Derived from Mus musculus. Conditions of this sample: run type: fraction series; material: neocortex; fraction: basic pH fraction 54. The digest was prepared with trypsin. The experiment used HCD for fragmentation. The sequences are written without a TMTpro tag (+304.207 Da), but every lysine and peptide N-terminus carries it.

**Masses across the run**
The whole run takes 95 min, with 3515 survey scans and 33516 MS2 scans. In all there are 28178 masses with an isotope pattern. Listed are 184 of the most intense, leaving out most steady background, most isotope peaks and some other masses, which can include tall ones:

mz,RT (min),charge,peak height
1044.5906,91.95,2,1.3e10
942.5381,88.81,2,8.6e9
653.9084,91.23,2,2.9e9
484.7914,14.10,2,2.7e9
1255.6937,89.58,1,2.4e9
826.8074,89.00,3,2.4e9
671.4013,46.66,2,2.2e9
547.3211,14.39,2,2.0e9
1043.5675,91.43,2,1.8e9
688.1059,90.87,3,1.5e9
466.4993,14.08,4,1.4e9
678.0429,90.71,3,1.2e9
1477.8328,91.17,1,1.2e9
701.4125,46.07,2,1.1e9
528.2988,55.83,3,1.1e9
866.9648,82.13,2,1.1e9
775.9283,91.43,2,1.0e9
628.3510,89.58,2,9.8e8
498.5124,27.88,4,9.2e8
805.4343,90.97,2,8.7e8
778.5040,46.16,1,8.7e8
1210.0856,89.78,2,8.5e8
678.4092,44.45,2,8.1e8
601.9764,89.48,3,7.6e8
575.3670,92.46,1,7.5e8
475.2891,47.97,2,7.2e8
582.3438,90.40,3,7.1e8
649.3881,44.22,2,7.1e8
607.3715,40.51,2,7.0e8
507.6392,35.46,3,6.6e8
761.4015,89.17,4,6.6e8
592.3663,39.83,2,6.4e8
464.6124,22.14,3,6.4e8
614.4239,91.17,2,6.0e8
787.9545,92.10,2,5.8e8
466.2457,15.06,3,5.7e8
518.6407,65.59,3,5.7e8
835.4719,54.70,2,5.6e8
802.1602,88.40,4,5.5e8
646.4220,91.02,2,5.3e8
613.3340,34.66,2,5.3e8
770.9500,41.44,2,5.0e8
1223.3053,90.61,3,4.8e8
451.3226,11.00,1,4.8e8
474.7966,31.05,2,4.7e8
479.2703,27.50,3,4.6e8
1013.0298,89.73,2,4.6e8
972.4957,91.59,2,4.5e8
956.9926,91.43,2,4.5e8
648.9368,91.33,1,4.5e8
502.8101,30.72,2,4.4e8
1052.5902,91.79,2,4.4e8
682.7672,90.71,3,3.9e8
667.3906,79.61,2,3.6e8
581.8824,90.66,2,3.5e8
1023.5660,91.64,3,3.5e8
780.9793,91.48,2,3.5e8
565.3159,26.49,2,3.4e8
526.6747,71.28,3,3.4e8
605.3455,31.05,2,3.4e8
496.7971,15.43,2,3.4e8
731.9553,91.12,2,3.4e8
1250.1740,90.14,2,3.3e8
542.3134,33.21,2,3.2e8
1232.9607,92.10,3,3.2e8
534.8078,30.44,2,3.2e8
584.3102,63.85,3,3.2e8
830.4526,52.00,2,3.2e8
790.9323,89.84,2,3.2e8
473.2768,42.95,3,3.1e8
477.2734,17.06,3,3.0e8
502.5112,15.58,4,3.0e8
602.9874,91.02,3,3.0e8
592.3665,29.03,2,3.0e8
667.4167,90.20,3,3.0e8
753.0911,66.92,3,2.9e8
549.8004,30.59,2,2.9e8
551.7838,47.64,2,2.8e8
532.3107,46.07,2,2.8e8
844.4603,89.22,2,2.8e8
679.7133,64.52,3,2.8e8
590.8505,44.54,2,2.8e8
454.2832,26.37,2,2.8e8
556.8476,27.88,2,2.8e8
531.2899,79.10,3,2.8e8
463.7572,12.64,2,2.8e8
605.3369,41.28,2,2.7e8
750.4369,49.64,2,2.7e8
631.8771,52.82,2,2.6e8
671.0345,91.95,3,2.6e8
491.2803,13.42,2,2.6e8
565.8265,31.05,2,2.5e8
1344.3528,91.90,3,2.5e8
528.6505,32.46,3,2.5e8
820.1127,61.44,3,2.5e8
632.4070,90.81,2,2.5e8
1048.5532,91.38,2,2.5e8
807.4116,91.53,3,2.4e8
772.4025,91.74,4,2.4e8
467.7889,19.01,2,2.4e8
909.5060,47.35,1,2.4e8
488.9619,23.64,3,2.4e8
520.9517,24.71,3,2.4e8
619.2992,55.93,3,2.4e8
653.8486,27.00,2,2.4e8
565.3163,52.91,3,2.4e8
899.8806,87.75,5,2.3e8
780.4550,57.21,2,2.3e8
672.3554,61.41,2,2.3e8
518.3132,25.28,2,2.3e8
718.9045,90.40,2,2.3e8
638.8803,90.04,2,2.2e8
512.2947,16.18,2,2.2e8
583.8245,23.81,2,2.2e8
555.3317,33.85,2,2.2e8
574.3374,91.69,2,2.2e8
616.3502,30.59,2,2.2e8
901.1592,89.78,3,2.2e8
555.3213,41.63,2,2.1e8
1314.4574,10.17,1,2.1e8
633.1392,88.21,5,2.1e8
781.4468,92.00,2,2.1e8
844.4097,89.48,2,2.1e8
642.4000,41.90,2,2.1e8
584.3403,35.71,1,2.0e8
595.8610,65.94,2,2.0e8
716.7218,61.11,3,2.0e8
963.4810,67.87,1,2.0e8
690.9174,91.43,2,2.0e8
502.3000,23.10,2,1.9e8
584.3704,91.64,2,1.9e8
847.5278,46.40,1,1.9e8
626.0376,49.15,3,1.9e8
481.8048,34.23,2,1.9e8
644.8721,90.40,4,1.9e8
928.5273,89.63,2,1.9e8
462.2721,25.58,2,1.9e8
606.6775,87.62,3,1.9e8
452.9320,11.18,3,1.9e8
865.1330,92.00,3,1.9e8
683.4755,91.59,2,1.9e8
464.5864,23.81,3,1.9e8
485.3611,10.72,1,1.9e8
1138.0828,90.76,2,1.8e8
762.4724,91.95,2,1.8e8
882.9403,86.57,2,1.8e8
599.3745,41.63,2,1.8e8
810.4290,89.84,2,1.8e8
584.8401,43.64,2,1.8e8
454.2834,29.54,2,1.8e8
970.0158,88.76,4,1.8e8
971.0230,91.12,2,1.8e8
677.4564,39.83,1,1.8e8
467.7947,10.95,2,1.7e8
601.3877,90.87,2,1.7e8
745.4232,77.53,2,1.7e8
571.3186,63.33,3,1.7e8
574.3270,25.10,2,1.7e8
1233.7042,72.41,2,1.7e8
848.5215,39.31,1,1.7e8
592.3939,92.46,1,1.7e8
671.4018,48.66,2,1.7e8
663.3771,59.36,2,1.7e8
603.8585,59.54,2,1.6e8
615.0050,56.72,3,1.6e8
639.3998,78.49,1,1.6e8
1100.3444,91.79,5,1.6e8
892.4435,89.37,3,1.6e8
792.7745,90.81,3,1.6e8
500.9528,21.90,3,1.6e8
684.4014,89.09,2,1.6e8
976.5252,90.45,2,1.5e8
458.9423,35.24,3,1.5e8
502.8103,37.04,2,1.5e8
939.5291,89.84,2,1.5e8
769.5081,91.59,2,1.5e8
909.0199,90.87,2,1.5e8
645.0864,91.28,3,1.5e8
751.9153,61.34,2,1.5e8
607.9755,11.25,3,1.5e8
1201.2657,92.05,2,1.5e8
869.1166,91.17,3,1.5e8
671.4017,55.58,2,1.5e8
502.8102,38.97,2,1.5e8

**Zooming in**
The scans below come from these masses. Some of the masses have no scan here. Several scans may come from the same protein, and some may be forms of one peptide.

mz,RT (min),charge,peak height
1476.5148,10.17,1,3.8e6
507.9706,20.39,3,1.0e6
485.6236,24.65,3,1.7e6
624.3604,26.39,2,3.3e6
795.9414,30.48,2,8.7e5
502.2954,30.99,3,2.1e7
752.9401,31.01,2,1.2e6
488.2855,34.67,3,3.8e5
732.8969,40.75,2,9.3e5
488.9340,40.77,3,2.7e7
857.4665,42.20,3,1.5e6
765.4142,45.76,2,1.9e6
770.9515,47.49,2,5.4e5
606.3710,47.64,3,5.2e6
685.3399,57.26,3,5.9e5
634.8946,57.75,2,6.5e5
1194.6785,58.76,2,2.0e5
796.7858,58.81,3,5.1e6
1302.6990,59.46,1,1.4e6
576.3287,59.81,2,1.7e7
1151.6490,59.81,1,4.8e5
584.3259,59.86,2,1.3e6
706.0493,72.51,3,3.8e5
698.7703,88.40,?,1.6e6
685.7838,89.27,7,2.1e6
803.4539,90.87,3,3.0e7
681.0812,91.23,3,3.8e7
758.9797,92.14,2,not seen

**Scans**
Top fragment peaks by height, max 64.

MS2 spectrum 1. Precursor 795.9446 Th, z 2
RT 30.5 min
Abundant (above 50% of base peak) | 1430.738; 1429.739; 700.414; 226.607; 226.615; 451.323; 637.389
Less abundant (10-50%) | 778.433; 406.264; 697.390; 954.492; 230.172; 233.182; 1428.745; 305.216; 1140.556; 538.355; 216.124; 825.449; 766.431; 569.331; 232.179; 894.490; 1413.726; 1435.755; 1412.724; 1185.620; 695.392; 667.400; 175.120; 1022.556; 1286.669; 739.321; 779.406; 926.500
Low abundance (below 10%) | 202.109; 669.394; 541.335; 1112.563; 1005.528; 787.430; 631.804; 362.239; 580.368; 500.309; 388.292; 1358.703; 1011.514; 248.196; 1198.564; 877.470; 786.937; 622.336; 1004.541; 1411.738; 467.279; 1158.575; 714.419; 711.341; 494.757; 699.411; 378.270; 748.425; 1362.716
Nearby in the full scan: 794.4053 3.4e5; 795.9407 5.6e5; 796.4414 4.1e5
Marked peaks:
451.323: y1 +K
580.368: y2 +E
637.389: y3 +G
766.431: y4 +E
894.490: y5 +Q
1022.556: y6 +Q
1185.620: y7 +Y
406.264: b1 +T
569.331: b2 +Y
697.390: b3 +Q
825.449: b4 +Q
954.492: b5 +E
1011.514: b6 +G
1140.556: b7 +E
748.425: y4-H2O
877.470: y5-NH3
1004.541: y6-H2O
1005.528: y6-NH3
378.270: a1
541.335: a2
669.394: a3
926.500: a5
1112.563: a7
786.937: parent-H2O^2
787.430: parent-NH3^2
305.216: tag ion
Interpretation: TYQQEGEK
Certainty: 0.99
Source protein: Paraneoplastic antigen Ma2 homolog (Pnma2, Q8BHK0)

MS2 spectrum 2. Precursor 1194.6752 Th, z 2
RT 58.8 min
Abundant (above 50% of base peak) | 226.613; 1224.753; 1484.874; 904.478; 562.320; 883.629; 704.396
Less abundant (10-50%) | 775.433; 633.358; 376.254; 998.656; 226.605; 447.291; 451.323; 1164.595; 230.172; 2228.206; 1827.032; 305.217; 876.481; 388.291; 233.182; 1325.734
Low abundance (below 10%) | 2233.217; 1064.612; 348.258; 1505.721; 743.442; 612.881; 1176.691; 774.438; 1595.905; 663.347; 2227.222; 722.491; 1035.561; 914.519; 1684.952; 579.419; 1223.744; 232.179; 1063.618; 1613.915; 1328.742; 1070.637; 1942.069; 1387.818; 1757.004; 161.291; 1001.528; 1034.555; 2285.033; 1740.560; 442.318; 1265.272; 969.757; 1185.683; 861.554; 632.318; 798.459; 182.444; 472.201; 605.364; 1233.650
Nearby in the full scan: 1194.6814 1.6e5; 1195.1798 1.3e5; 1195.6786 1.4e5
Marked peaks:
451.323: y1 +K
883.629: y2 +K
998.656: y3 +D
1224.753: y5 +PE
1387.818: y6 +Y
1484.874: y7 +P
1613.915: y8 +E
1684.952: y9 +A
1827.032: y11 +AA
1942.069: y12 +D
376.254: b1 +A
447.291: b2 +A
562.320: b3 +D
633.358: b4 +A
704.396: b5 +A
775.433: b6 +A
904.478: b7 +E
1001.528: b8 +P
1164.595: b9 +Y
1505.721: b12 +PED
1595.905: y8-H2O
798.459: y8-H2O^2
348.258: a1
605.364: a4
876.481: a7
774.438: int PEDK
1034.555: int PYPEDK
305.217: tag ion
1035.561: int PYPEDK M+1
Interpretation: AADAAAEPYPEDKK
Certainty: 0.99
Source protein: Calcium uptake protein 1, mitochondrial (Micu1, Q8VCX5)

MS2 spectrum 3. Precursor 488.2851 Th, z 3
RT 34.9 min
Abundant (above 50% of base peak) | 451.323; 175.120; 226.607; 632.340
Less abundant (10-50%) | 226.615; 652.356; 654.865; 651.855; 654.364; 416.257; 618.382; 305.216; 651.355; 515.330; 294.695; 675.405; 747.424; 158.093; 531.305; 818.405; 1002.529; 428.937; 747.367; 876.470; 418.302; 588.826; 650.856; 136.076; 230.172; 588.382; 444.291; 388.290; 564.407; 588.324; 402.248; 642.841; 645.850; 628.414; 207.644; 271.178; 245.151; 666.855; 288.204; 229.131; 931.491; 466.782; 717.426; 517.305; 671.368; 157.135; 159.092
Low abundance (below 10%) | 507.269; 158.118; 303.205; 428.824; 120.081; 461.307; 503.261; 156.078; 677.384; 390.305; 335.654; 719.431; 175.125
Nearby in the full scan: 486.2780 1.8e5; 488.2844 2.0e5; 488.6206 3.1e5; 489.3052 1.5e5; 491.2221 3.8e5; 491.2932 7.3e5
Marked peaks:
175.120: y1 +R
288.204: y2 +L
402.248: y3 +N
632.340: y5 +TE
747.367: y6 +D
818.405: y7 +A
931.491: y8 +L
1002.529: y9 +A
416.257: b5^2
466.782: b6^2 +T
531.305: b7^2 +E
588.324: b8^2 +N
158.093: y1-NH3
271.178: y2-NH3
515.330: b2-NH3
628.414: b3-NH3
305.216: tag ion
588.826: b8^2 M+1
Interpretation: RALADTENLR
Certainty: 0.99
Source protein: GrpE protein homolog 1, mitochondrial (Grpel1, Q99LP6)

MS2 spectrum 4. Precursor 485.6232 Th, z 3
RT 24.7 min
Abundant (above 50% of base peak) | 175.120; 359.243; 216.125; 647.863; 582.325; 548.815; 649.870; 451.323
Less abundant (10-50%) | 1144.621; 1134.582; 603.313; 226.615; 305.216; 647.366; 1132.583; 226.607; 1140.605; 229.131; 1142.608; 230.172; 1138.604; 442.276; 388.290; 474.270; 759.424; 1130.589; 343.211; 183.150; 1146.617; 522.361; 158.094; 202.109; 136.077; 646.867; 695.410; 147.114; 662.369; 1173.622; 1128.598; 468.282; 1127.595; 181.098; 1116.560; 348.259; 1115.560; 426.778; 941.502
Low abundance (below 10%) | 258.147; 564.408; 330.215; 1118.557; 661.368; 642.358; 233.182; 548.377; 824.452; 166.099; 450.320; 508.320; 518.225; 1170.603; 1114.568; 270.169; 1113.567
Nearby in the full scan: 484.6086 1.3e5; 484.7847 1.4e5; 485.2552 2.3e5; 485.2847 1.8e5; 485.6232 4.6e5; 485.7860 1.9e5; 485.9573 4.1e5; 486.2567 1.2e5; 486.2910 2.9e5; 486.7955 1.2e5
Marked peaks:
175.120: y1 +R
359.243: y3 +IA
474.270: y4 +D
603.313: y5 +E
426.778: b2^2 +KD
548.815: b4^2 +ED
158.094: y1-NH3
229.131: y2-NH3
305.216: tag ion
Interpretation: KDEDIAR
Certainty: 0.70
Source protein: Coiled-coil domain-containing protein 50 (Ccdc50, Q810U5), if the peptide is right

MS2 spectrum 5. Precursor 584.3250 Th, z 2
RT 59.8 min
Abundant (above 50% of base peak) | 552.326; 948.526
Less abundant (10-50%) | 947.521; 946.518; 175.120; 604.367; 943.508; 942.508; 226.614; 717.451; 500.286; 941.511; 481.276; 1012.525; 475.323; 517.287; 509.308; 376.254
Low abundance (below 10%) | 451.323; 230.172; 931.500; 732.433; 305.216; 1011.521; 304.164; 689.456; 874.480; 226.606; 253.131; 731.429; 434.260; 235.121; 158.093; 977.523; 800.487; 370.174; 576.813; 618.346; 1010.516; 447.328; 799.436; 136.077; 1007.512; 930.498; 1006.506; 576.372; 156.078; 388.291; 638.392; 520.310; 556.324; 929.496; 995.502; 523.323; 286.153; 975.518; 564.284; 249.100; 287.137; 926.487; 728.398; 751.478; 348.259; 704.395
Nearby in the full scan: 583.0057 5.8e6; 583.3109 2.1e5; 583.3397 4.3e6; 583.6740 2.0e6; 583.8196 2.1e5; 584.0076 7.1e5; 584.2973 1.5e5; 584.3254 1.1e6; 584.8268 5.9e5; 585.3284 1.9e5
Marked peaks:
175.120: y1 +R
304.164: y2 +E
564.284: y4 +LM[+15.9949]
376.254: b1 +A
475.323: b2 +V
604.367: b3 +E
717.451: b4 +L
158.093: y1-NH3
286.153: y2-H2O
287.137: y2-NH3
500.286: y4-CH4SO
728.398: y6-CH4SO
800.487: b5-CH4SO
975.518: b6-H2O
348.259: a1
447.328: a2
576.372: a3
689.456: a4
552.326: parent-CH4SO^2
305.216: tag ion
Interpretation: AVELM[+15.9949]ER
Certainty: 0.99
Source protein: Cytoskeleton-associated protein 5 (Ckap5, A2AGT5)

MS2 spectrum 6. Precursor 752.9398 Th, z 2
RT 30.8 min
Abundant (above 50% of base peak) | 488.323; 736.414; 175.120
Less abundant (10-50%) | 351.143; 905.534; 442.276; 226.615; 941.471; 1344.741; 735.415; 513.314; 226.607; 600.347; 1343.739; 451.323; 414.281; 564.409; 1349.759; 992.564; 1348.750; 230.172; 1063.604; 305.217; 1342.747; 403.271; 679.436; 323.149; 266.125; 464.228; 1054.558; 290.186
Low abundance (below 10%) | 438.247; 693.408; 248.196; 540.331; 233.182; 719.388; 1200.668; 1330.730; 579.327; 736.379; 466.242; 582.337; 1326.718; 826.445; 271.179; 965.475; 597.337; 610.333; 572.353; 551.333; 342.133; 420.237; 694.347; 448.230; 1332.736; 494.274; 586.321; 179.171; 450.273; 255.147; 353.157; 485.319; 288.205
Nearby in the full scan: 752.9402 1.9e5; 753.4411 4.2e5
Marked peaks:
451.323: y1 +K
564.409: y2 +I
679.436: y3 +D
905.534: y5 +PE
992.564: y6 +S
1063.604: y7 +A
442.276: b1 +H
513.314: b2 +A
600.347: b3 +S
826.445: b5 +PE
941.471: b6 +D
1054.558: b7 +I
582.337: b3-H2O
414.281: a1
485.319: a2
572.353: a3
342.133: int PED
305.217: tag ion
Interpretation: HASPEDIK
Certainty: 0.99
Source protein: DnaJ homolog subfamily B member 6 (Dnajb6, O54946)

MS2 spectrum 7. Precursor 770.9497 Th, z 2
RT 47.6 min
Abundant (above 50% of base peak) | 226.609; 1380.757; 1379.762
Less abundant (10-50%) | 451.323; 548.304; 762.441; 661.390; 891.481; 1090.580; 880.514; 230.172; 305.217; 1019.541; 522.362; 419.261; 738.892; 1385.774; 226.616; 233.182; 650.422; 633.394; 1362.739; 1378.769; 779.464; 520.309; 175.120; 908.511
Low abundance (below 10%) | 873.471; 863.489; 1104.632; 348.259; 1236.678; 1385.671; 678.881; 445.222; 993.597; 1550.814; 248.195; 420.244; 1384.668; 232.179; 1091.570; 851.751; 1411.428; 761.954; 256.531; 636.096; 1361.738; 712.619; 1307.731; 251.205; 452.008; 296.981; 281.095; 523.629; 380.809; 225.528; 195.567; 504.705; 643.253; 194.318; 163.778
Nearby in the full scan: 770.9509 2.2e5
Marked peaks:
451.323: y1 +K
522.362: y2 +A
650.422: y3 +Q
779.464: y4 +E
880.514: y5 +T
993.597: y6 +L
419.261: b1 +N
548.304: b2 +E
661.390: b3 +L
762.441: b4 +T
891.481: b5 +E
1019.541: b6 +Q
1090.580: b7 +A
863.489: y5-NH3
1104.632: y7-H2O
873.471: b5-H2O
520.309: a2
633.394: a3
305.217: tag ion
Interpretation: NELTEQAK
Certainty: 0.99
Source protein: Nuclear receptor coactivator 4 (Ncoa4, Q5U4H9)

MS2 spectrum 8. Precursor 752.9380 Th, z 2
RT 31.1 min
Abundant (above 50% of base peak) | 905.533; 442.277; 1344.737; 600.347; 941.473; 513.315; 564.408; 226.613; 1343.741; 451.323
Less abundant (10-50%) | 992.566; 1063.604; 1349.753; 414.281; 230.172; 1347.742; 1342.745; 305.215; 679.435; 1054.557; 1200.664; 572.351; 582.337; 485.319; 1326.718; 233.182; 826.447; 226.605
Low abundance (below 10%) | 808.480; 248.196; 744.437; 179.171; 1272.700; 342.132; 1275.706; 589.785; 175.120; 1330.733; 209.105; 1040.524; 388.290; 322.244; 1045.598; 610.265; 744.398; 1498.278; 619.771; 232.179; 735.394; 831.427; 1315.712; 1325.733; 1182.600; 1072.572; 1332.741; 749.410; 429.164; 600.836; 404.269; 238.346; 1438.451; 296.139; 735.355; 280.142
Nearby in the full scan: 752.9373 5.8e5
Same precursor as scan 6 and at about the same time. The peaks in common include scan 6's b6, b7, y1, y2, y3, y5, y6 and y7.
Marked peaks:
451.323: y1 +K
564.408: y2 +I
679.435: y3 +D
808.480: y4 +E
905.533: y5 +P
992.566: y6 +S
1063.604: y7 +A
442.277: b1 +H
513.315: b2 +A
600.347: b3 +S
826.447: b5 +PE
941.473: b6 +D
1054.557: b7 +I
1045.598: y7-H2O
582.337: b3-H2O
414.281: a1
485.319: a2
572.351: a3
342.132: int PED
429.164: int SPED
305.215: tag ion
Interpretation: HASPEDIK
Certainty: 0.99
Source protein: DnaJ homolog subfamily B member 6 (Dnajb6, O54946)

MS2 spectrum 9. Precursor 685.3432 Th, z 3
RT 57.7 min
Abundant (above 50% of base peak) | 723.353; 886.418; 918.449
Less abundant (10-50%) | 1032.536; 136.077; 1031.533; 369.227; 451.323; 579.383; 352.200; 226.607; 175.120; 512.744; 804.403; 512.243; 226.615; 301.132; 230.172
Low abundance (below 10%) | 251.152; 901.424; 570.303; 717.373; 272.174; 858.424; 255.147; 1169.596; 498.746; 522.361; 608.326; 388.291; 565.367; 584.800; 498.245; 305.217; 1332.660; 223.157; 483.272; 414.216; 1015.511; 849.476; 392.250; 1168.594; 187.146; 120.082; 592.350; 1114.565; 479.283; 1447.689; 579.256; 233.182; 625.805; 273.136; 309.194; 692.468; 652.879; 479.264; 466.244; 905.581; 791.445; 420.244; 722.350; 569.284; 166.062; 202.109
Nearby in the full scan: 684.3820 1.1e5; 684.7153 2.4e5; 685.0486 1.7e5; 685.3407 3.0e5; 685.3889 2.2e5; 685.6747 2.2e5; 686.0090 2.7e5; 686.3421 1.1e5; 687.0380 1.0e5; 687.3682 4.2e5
Marked peaks:
175.120: y1 +R
272.174: y2 +P
369.227: y3 +P
483.272: y4 +N
570.303: y5 +S
717.373: y6 +F
804.403: y7 +S
918.449: y8 +N
1031.533: y9 +L
1168.594: y10 +H
584.800: y10^2
392.250: b1 +S
479.283: b2 +S
608.326: b3 +E
723.353: b4 +D
886.418: b5 +Y
512.243: b6^2 +H
625.805: b8^2 +LN
255.147: y2-NH3
352.200: y3-NH3
466.244: y4-NH3
901.424: y8-NH3
858.424: a5
223.157: int HL-CO
251.152: int HL
273.136: int YH-CO
301.132: int YH
414.216: int YHL
120.082: imm. F
136.077: imm. Y
305.217: tag ion
512.744: b6^2 M+1
Interpretation: SSEDYHLNSFSNPPR
Certainty: 0.99
Source protein: Short transient receptor potential channel 6 (Trpc6, Q61143)

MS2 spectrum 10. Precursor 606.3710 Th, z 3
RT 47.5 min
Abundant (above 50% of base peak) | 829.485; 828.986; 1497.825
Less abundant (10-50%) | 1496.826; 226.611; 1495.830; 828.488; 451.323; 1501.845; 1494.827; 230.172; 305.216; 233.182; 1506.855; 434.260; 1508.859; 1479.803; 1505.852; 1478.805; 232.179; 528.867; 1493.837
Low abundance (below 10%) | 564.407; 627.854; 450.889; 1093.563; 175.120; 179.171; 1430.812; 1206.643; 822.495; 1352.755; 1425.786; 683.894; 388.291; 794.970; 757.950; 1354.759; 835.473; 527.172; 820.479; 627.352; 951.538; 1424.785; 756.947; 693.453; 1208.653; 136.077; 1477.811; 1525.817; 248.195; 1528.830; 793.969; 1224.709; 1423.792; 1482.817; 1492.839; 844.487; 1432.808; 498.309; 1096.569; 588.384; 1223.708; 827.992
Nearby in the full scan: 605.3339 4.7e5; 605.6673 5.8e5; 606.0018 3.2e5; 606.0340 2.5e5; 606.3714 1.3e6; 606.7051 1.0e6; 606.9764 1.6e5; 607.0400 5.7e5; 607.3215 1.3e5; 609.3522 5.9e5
Marked peaks:
451.323: y1 +K
564.407: y2 +L
693.453: y3 +E
822.495: y4 +E
951.538: y5 +E
434.260: b1 +E
498.309: b3^2 +KE
627.352: b5^2 +EE
683.894: b6^2 +L
305.216: tag ion
627.854: b5^2 M+1
Interpretation: EKEEELK
Certainty: 0.85
Source protein: Myosin phosphatase Rho-interacting protein (Mprip, Q5SWZ5)

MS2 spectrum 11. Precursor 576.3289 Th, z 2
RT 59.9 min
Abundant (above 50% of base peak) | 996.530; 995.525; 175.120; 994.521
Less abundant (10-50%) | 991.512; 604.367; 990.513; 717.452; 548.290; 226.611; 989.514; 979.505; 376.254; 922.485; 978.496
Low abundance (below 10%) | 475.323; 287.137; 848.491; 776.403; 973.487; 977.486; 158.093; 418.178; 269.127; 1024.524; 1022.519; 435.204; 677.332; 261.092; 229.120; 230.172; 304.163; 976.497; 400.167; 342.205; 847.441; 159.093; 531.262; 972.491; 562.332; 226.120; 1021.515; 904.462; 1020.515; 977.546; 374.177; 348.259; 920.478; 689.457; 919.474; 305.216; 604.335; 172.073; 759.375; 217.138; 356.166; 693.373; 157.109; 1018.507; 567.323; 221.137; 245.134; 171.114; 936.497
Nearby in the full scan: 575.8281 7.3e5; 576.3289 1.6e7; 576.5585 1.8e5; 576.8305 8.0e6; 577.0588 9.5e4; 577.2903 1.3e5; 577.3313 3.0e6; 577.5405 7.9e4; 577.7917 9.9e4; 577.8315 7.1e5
Against scan 5, the neutral mass is about 15.99 Da lighter. The peaks in common include scan 5's b1, b2, b3, b4, y1 and y2. Moved by the same mass: that scan's y4 to 548.290.
Marked peaks:
175.120: y1 +R
304.163: y2 +E
435.204: y3 +M
548.290: y4 +L
677.332: y5 +E
776.403: y6 +V
376.254: b1 +A
475.323: b2 +V
604.367: b3 +E
717.452: b4 +L
848.491: b5 +M
157.109: y1-H2O
158.093: y1-NH3
287.137: y2-NH3
418.178: y3-NH3
531.262: y4-NH3
759.375: y6-NH3
348.259: a1
689.457: a4
567.323: parent-H2O^2
342.205: int VEL
356.166: int ELM-H2O
374.177: int ELM
305.216: tag ion
Interpretation: AVELMER
Certainty: 0.99
Source protein: Cytoskeleton-associated protein 5 (Ckap5, A2AGT5)

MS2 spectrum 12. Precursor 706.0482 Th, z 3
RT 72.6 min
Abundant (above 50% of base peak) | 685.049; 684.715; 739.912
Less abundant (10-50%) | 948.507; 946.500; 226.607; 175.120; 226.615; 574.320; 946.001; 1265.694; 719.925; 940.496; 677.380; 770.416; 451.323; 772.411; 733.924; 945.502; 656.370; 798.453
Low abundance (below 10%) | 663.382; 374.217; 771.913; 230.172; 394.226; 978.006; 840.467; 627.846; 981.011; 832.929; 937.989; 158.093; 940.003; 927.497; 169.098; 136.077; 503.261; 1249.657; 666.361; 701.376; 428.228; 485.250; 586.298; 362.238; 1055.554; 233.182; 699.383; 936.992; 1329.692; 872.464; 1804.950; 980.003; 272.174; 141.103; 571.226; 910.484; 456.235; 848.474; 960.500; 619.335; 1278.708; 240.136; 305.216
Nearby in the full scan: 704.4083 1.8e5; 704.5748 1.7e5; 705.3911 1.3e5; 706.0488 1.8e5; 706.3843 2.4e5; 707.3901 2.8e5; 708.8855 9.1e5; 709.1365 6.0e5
Marked peaks:
175.120: y1 +R
374.217: y3 +QA
503.261: y4 +E
1329.692: y11
771.913: y13^2 +GR
362.238: b1 +G
574.320: b3 +PD
394.226: b5^2 +GR
627.846: b9^2
677.380: b10^2 +V
733.924: b11^2 +I
158.093: y1-NH3
485.250: y4-H2O
586.298: y5-CH4SO
699.383: y6-CH4SO
798.453: y7-CH4SO
927.497: y8-CH4SO
1055.554: y9-CH4SO
1265.694: y11-CH4SO
739.912: y13-CH4SO^2
770.416: b5-NH3
619.335: b9-NH3^2
684.715: parent-CH4SO^3
305.216: tag ion
685.049: parent-CH4SO^3 M+1
772.411: y13^2 M+1
Interpretation: GPDGRPLQEVIM[+15.9949]EQAR
Certainty: 0.99
Source protein: Complex I intermediate-associated protein 30, mitochondrial (Ndufaf1, Q9CWX2)

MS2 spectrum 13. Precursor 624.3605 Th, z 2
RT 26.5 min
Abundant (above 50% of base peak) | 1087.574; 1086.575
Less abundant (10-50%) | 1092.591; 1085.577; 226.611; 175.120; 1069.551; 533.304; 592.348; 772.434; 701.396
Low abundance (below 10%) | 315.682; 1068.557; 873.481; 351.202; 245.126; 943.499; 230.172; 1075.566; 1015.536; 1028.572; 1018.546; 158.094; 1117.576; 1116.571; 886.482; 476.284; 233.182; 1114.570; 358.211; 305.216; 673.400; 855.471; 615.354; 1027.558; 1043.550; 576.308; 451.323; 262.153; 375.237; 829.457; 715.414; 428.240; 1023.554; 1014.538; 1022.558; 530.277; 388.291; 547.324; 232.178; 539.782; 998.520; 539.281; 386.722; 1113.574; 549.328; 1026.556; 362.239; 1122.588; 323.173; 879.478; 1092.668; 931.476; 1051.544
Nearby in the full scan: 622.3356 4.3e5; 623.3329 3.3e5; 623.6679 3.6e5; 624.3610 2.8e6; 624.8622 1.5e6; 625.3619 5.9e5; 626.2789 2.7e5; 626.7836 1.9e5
Marked peaks:
175.120: y1 +R
262.153: y2 +S
375.237: y3 +L
547.324: y5 +AT
715.414: y7 +PA
358.211: y7^2
386.722: y8^2 +G
829.457: y9 +G
886.482: y10 +G
362.239: b1 +G
476.284: b3 +GG
533.304: b4 +G
701.396: b6 +PA
772.434: b7 +A
873.481: b8 +T
158.094: y1-NH3
245.126: y2-NH3
855.471: b8-H2O
673.400: a6
615.354: parent-H2O^2
305.216: tag ion
Interpretation: GGGGPAATLSR
Certainty: 0.99
Source protein: Splicing regulator ARVCF (Arvcf, P98203)

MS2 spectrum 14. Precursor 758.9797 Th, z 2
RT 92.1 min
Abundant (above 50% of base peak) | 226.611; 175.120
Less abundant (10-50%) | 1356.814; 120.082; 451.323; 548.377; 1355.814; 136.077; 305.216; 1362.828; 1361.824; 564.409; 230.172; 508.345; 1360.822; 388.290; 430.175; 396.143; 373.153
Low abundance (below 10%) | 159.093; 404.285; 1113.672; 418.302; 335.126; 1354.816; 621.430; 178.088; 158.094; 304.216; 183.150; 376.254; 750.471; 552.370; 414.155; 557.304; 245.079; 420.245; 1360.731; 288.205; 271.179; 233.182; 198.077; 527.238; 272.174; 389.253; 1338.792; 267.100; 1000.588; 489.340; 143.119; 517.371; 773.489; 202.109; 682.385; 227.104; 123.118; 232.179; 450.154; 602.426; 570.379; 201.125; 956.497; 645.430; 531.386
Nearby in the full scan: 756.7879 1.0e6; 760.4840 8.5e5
Marked peaks:
175.120: y1 +R
288.205: y2 +L
389.253: y3 +T
1000.588: y8
1113.672: y9 +I
404.285: b1 +V
517.371: b2 +I
645.430: b3 +Q
773.489: b4 +Q
158.094: y1-NH3
271.179: y2-NH3
750.471: parent-NH3^2
305.216: tag ion
Interpretation: VIQQILETLR
Certainty: 0.90
Source protein: Myosin phosphatase Rho-interacting protein (Mprip, Q5SWZ5)

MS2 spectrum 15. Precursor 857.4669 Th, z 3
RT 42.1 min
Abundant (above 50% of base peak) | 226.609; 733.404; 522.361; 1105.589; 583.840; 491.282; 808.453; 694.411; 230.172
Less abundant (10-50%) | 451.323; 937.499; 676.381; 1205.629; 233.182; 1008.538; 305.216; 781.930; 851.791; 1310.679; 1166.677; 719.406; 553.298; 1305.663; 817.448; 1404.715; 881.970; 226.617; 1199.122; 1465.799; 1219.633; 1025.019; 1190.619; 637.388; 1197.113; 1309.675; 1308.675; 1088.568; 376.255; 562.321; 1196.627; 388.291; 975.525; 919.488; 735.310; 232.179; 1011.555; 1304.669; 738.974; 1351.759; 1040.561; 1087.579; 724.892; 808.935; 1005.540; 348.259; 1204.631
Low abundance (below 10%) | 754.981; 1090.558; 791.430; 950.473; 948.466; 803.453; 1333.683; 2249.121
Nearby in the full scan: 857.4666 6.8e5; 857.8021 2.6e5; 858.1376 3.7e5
Marked peaks:
451.323: y1 +K
522.361: y2 +A
637.388: y3 +D
694.411: y4 +G
808.453: y5 +N
937.499: y6 +E
1008.538: y7 +A
1105.589: y8 +P
553.298: y8^2
1219.633: y9 +N
1333.683: y10 +N
1404.715: y11 +A
1040.561: y15^2
376.255: b1 +A
491.282: b2 +D
562.321: b3 +A
1166.677: b6 +GKD
583.840: b6^2
1351.759: b8 +AN
676.381: b8^2
1465.799: b9 +N
733.404: b9^2
781.930: b10^2 +P
817.448: b11^2 +A
881.970: b12^2 +E
1025.019: b15^2 +NGD
791.430: y5-NH3
919.488: y6-H2O
1087.579: y8-H2O
1088.568: y8-NH3
724.892: b9-NH3^2
808.935: b11-NH3^2
348.259: a1
851.791: parent-NH3^3
305.216: tag ion
Interpretation: ADAGKDANNPAENGDAK
Certainty: 0.99
Source protein: Non-histone chromosomal protein HMG-17 (Hmgn2, P09602)

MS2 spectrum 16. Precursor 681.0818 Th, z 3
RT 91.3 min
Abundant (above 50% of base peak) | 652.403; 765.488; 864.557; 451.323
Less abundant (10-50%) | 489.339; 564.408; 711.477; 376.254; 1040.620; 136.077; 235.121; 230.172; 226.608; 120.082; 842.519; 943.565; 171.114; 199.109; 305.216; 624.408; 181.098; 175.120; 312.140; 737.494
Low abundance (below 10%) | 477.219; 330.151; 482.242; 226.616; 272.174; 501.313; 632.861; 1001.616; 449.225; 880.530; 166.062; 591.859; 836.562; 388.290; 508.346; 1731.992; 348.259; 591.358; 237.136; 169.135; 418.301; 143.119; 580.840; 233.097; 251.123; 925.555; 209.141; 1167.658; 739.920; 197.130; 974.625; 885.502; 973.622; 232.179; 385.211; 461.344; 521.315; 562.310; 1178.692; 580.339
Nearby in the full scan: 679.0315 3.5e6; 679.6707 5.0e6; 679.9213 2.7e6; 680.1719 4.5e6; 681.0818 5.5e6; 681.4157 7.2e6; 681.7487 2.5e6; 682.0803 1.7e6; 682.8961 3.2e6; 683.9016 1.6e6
Marked peaks:
451.323: y1 +K
564.408: y2 +I
711.477: y3 +F
842.519: y4 +M
943.565: y5 +T
1040.620: y6 +P
376.254: b1 +A
489.339: b2 +L
652.403: b3 +Y
765.488: b4 +I
864.557: b5 +V
1001.616: b6 +H
501.313: b6^2
925.555: y5-H2O
580.339: y7-H2O^2
591.358: b8-H2O^2
348.259: a1
461.344: a2
624.408: a3
737.494: a4
836.562: a5
973.622: a6
171.114: int PT-CO
181.098: int PT-H2O
199.109: int PT
209.141: int VH-CO
233.097: int TM
235.121: int HP
237.136: int VH
312.140: int PTM-H2O
330.151: int PTM
477.219: int PTMF
120.082: imm. F
136.077: imm. Y
305.216: tag ion
580.840: y7-H2O^2 M+1
591.859: b8-H2O^2 M+1
974.625: a6 M+1
Interpretation: ALYIVHPTMFIK
Certainty: 0.99
Source protein: Rho GTPase-activating protein 1 (Arhgap1, Q5FWK3)

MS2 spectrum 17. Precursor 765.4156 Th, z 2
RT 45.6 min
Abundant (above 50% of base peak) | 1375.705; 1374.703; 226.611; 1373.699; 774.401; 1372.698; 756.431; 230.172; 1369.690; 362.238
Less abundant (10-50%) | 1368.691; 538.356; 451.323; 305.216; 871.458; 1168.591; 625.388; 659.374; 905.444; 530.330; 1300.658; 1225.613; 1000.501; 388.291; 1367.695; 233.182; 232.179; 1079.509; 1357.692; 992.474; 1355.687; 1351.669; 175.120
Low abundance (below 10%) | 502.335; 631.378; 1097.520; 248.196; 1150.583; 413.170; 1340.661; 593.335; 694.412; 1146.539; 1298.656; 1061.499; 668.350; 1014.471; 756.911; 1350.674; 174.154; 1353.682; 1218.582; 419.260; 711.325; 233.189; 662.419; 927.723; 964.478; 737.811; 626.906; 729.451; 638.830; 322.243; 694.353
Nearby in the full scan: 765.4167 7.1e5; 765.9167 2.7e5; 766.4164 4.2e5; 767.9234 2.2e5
Marked peaks:
451.323: y1 +K
538.356: y2 +S
625.388: y3 +S
756.431: y4 +M
871.458: y5 +D
1000.501: y6 +E
1168.591: y8 +PA
362.238: b1 +G
530.330: b3 +PA
659.374: b4 +E
774.401: b5 +D
905.444: b6 +M
992.474: b7 +S
1079.509: b8 +S
1150.583: y8-H2O
1061.499: b8-H2O
502.335: a3
631.378: a4
964.478: a7
413.170: int PAED
305.216: tag ion
Interpretation: GPAEDMSSK
Certainty: 0.99
Source protein: Cytoskeleton-associated protein 5 (Ckap5, A2AGT5)

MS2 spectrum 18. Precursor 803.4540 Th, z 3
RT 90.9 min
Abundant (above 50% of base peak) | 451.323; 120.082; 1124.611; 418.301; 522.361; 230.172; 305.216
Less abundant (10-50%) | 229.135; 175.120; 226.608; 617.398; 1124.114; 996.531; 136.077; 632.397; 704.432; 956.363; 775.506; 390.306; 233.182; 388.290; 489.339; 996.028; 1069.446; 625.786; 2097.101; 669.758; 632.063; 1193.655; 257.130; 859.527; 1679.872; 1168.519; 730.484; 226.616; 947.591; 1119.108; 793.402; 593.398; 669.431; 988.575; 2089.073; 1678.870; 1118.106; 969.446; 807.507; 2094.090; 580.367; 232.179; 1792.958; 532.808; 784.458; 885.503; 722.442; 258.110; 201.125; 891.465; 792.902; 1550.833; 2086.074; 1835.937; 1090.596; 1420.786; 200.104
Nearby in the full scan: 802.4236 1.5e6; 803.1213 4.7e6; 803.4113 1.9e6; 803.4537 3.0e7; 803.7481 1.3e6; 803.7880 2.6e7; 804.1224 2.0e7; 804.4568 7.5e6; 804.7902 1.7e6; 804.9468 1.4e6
Marked peaks:
451.323: y1 +K
580.367: y2 +E
807.507: y4 +AR
532.808: y6^2 +QE
1193.655: y7 +E
1420.786: y9 +QV
1678.870: y11 +EE
996.028: y14^2 +AQL
418.301: b1 +I
489.339: b2 +A
617.398: b3 +Q
730.484: b4 +L
859.527: b5 +E
988.575: b6 +E
390.306: a1
305.216: tag ion
996.531: y14^2 M+1
1679.872: y11 M+1
Interpretation: IAQLEEQVEQEAREK
Certainty: 0.99
Source protein: Myosin-11 (Myh11, O08638)

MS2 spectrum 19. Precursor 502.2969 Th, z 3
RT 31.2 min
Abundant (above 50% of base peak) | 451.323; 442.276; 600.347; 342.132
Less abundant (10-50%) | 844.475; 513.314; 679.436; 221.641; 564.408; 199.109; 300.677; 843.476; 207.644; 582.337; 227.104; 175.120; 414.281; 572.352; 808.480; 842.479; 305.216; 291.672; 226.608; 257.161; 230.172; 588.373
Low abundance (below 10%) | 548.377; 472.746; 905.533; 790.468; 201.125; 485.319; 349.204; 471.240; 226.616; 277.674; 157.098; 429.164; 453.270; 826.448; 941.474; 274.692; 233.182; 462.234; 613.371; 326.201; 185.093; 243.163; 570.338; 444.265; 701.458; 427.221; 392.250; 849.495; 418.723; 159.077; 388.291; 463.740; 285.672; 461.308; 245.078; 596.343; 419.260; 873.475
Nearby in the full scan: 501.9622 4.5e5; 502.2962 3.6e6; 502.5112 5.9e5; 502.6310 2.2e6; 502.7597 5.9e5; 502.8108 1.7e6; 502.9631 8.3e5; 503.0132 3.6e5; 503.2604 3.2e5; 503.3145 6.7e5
The same neutral mass as scan 6, at another charge and at about the same time. Recurring here: scan 6's b2, b3, b5, b6, y1, y2, y3 and y5.
Marked peaks:
451.323: y1 +K
564.408: y2 +I
679.436: y3 +D
808.480: y4 +E
905.533: y5 +P
453.270: y5^2
442.276: b1 +H
221.641: b1^2
513.314: b2 +A
257.161: b2^2
600.347: b3 +S
300.677: b3^2
349.204: b4^2 +P
826.448: b5 +E
941.474: b6 +D
471.240: b6^2
790.468: y4-H2O
444.265: y5-H2O^2
582.337: b3-H2O
291.672: b3-H2O^2
462.234: b6-H2O^2
414.281: a1
485.319: a2
572.352: a3
157.098: int SP-CO
159.077: int AS
185.093: int SP
199.109: int PE-CO
227.104: int PE
245.078: int ED
342.132: int PED
429.164: int SPED
305.216: tag ion
Interpretation: HASPEDIK
Certainty: 0.99
Source protein: DnaJ homolog subfamily B member 6 (Dnajb6, O54946)

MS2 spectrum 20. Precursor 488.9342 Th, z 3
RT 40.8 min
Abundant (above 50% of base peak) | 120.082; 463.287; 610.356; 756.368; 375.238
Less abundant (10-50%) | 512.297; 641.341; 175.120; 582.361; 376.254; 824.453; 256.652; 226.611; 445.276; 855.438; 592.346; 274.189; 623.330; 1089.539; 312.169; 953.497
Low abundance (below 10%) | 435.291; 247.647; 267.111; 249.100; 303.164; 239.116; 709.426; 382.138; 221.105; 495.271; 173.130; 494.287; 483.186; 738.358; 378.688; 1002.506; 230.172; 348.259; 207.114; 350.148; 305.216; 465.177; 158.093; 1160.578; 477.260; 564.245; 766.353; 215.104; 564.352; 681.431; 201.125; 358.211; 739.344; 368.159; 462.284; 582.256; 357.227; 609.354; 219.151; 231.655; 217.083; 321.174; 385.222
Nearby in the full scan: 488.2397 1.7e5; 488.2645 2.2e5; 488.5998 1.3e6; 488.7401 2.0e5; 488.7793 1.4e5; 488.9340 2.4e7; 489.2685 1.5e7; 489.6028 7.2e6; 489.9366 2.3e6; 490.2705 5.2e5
Marked peaks:
175.120: y1 +R
274.189: y2 +V
375.238: y3 +T
512.297: y4 +H
256.652: y4^2
641.341: y5 +E
321.174: y5^2
756.368: y6 +D
378.688: y6^2
855.438: y7 +V
1002.506: y8 +F
1089.539: y9 +S
376.254: b1 +A
463.287: b2 +S
610.356: b3 +F
709.426: b4 +V
824.453: b5 +D
953.497: b6 +E
158.093: y1-NH3
357.227: y3-H2O
358.211: y3-NH3
494.287: y4-H2O
495.271: y4-NH3
247.647: y4-H2O^2
623.330: y5-H2O
312.169: y5-H2O^2
738.358: y6-H2O
739.344: y6-NH3
445.276: b2-H2O
592.346: b3-H2O
348.259: a1
435.291: a2
582.361: a3
681.431: a4
173.130: int TV-CO
201.125: int TV
215.104: int VD
221.105: int HT-H2O
239.116: int HT
249.100: int EH-H2O
267.111: int EH
350.148: int EHT-H2O
368.159: int EHT
382.138: int DEH
483.186: int DEHT
120.082: imm. F
305.216: tag ion
Interpretation: ASFVDEHTVR
Certainty: 0.99
Source protein: Thioredoxin reductase 2, mitochondrial (Txnrd2, Q9JLT4)

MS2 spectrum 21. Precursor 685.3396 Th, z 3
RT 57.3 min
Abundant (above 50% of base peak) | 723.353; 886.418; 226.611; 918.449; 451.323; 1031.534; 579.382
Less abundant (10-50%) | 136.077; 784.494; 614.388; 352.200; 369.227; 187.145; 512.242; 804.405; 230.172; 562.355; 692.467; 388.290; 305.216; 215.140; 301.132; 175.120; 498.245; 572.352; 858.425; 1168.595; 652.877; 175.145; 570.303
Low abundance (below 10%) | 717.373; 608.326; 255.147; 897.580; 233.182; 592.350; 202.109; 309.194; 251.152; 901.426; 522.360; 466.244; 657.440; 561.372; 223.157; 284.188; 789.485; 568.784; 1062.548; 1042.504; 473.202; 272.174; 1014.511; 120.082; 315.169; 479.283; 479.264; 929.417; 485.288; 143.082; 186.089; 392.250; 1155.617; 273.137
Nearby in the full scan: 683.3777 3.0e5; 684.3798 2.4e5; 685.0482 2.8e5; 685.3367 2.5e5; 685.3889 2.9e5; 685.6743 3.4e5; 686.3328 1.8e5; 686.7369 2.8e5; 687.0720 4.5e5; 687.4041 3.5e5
The same precursor as scan 9 and at about the same time. Recurring here: scan 9's y2, y3, y5, y6, y7, y8, y9 and y10.
Marked peaks:
175.120: y1 +R
272.174: y2 +P
369.227: y3 +P
570.303: y5 +SN
717.373: y6 +F
804.405: y7 +S
918.449: y8 +N
1031.534: y9 +L
1168.595: y10 +H
392.250: b1 +S
479.283: b2 +S
608.326: b3 +E
723.353: b4 +D
886.418: b5 +Y
512.242: b6^2 +H
568.784: b7^2 +L
255.147: y2-NH3
352.200: y3-NH3
466.244: y4-NH3
901.426: y8-NH3
1014.511: y9-NH3
858.425: a5
223.157: int HL-CO
251.152: int HL
273.137: int YH-CO
301.132: int YH
315.169: int LNS
120.082: imm. F
136.077: imm. Y
305.216: tag ion
Interpretation: SSEDYHLNSFSNPPR
Certainty: 0.99
Source protein: Short transient receptor potential channel 6 (Trpc6, Q61143)

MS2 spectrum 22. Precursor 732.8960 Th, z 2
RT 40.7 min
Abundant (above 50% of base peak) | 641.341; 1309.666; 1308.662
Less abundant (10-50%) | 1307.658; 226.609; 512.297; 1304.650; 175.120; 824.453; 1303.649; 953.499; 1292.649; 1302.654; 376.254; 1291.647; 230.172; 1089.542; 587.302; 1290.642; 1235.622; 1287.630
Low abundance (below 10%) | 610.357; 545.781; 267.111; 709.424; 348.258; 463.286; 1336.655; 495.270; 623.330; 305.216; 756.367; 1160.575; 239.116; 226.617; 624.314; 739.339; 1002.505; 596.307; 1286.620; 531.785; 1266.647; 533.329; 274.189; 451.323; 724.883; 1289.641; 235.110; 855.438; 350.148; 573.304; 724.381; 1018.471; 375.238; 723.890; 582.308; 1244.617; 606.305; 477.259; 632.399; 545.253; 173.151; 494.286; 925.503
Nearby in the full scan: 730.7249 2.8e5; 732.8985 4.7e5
The same neutral mass as scan 20, at another charge and at about the same time. The peaks in common include scan 20's y2, y3, y4, y5, y6, y7, y8 and y9.
Marked peaks:
175.120: y1 +R
274.189: y2 +V
375.238: y3 +T
512.297: y4 +H
641.341: y5 +E
756.367: y6 +D
855.438: y7 +V
1002.505: y8 +F
1089.542: y9 +S
376.254: b1 +A
463.286: b2 +S
610.357: b3 +F
709.424: b4 +V
824.453: b5 +D
953.499: b6 +E
545.781: b7^2 +H
596.307: b8^2 +T
494.286: y4-H2O
495.270: y4-NH3
623.330: y5-H2O
624.314: y5-NH3
739.339: y6-NH3
587.302: b8-H2O^2
348.258: a1
925.503: a6
723.890: parent-H2O^2
724.381: parent-NH3^2
235.110: int SF
239.116: int HT
267.111: int EH
305.216: tag ion
724.883: parent-NH3^2 M+1
Interpretation: ASFVDEHTVR
Certainty: 0.99
Source protein: Thioredoxin reductase 2, mitochondrial (Txnrd2, Q9JLT4)

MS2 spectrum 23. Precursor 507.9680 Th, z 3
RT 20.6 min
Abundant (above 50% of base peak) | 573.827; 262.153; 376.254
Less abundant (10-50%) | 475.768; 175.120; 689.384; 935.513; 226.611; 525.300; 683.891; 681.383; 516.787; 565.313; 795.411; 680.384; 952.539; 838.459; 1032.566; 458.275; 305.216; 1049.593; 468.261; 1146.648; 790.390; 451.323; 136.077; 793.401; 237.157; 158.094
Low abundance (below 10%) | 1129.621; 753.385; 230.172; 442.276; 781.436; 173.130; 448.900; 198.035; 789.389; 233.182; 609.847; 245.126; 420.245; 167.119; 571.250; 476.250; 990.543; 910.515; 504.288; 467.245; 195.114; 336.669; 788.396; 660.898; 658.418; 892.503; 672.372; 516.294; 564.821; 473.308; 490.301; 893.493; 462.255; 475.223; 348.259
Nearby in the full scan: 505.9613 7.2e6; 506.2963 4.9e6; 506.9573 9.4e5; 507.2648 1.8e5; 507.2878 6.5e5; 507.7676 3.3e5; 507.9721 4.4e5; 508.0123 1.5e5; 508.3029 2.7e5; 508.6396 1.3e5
Marked peaks:
175.120: y1 +R
458.275: y4 +PSV
952.539: y9
1049.593: y10 +P
525.300: y10^2
1146.648: y11 +P
573.827: y11^2
376.254: b1 +A
473.308: b2 +P
158.094: y1-NH3
781.436: y7-NH3
838.459: y8-NH3
935.513: y9-NH3
468.261: y9-NH3^2
1032.566: y10-NH3
516.294: y10-H2O^2
516.787: y10-NH3^2
1129.621: y11-NH3
564.821: y11-H2O^2
565.313: y11-NH3^2
348.259: a1
167.119: int PP-CO
195.114: int PP
305.216: tag ion
Interpretation: APPPGPSRPSVR
Certainty: 0.90
Source protein: Splicing regulator ARVCF (Arvcf, P98203)

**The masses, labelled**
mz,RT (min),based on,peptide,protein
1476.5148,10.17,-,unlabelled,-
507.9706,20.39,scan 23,APPPGPSRPSVR,Arvcf
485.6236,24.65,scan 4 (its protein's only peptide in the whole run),KDEDIAR (uncertain),"Ccdc50, if the peptide is right (rests on one peptide)"
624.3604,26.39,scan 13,GGGGPAATLSR,Arvcf
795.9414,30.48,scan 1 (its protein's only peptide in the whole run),TYQQEGEK,Pnma2 (rests on one peptide)
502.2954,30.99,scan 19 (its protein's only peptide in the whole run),HASPEDIK,Dnajb6 (rests on one peptide)
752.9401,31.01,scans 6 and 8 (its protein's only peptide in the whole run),HASPEDIK,Dnajb6 (rests on one peptide)
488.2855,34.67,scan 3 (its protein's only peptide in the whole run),RALADTENLR,Grpel1 (rests on one peptide)
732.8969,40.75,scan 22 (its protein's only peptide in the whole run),ASFVDEHTVR,Txnrd2 (rests on one peptide)
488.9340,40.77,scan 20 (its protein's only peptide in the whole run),ASFVDEHTVR,Txnrd2 (rests on one peptide)
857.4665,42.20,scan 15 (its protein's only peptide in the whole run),ADAGKDANNPAENGDAK,Hmgn2 (rests on one peptide)
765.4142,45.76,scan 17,GPAEDMSSK,Ckap5
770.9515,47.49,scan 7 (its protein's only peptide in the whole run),NELTEQAK,Ncoa4 (rests on one peptide)
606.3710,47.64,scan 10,EKEEELK,Mprip
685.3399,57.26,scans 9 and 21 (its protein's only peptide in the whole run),SSEDYHLNSFSNPPR,Trpc6 (rests on one peptide)
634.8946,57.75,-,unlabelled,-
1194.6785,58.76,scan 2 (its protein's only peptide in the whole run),AADAAAEPYPEDKK,Micu1 (rests on one peptide)
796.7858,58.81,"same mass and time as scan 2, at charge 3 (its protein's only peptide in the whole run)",AADAAAEPYPEDKK,Micu1 (rests on one peptide)
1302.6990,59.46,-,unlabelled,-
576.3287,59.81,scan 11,AVELMER,Ckap5
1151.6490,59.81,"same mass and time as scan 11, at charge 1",AVELMER,Ckap5
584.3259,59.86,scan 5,AVELM[+15.9949]ER,Ckap5
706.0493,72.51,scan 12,GPDGRPLQEVIM[+15.9949]EQAR,Ndufaf1
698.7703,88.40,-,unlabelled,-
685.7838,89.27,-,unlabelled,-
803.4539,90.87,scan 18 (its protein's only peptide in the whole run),IAQLEEQVEQEAREK,Myh11 (rests on one peptide)
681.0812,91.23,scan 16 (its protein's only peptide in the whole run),ALYIVHPTMFIK,Arhgap1 (rests on one peptide)
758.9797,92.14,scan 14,VIQQILETLR,Mprip

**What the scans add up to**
- Scans 5, 11 and 17: 2 peptides of Cytoskeleton-associated protein 5 (Ckap5, A2AGT5). These scans cover residues 626-632 and 1455-1463 of its 2032 residues.
- Scans 10 and 14: 2 peptides of Myosin phosphatase Rho-interacting protein (Mprip, Q5SWZ5). These scans cover residues 1010-1016 and 1565-1574 of its 2269 residues.
- Scans 13 and 23: 2 peptides of Splicing regulator ARVCF (Arvcf, P98203). These scans cover residues 172-182 and 934-945 of its 962 residues.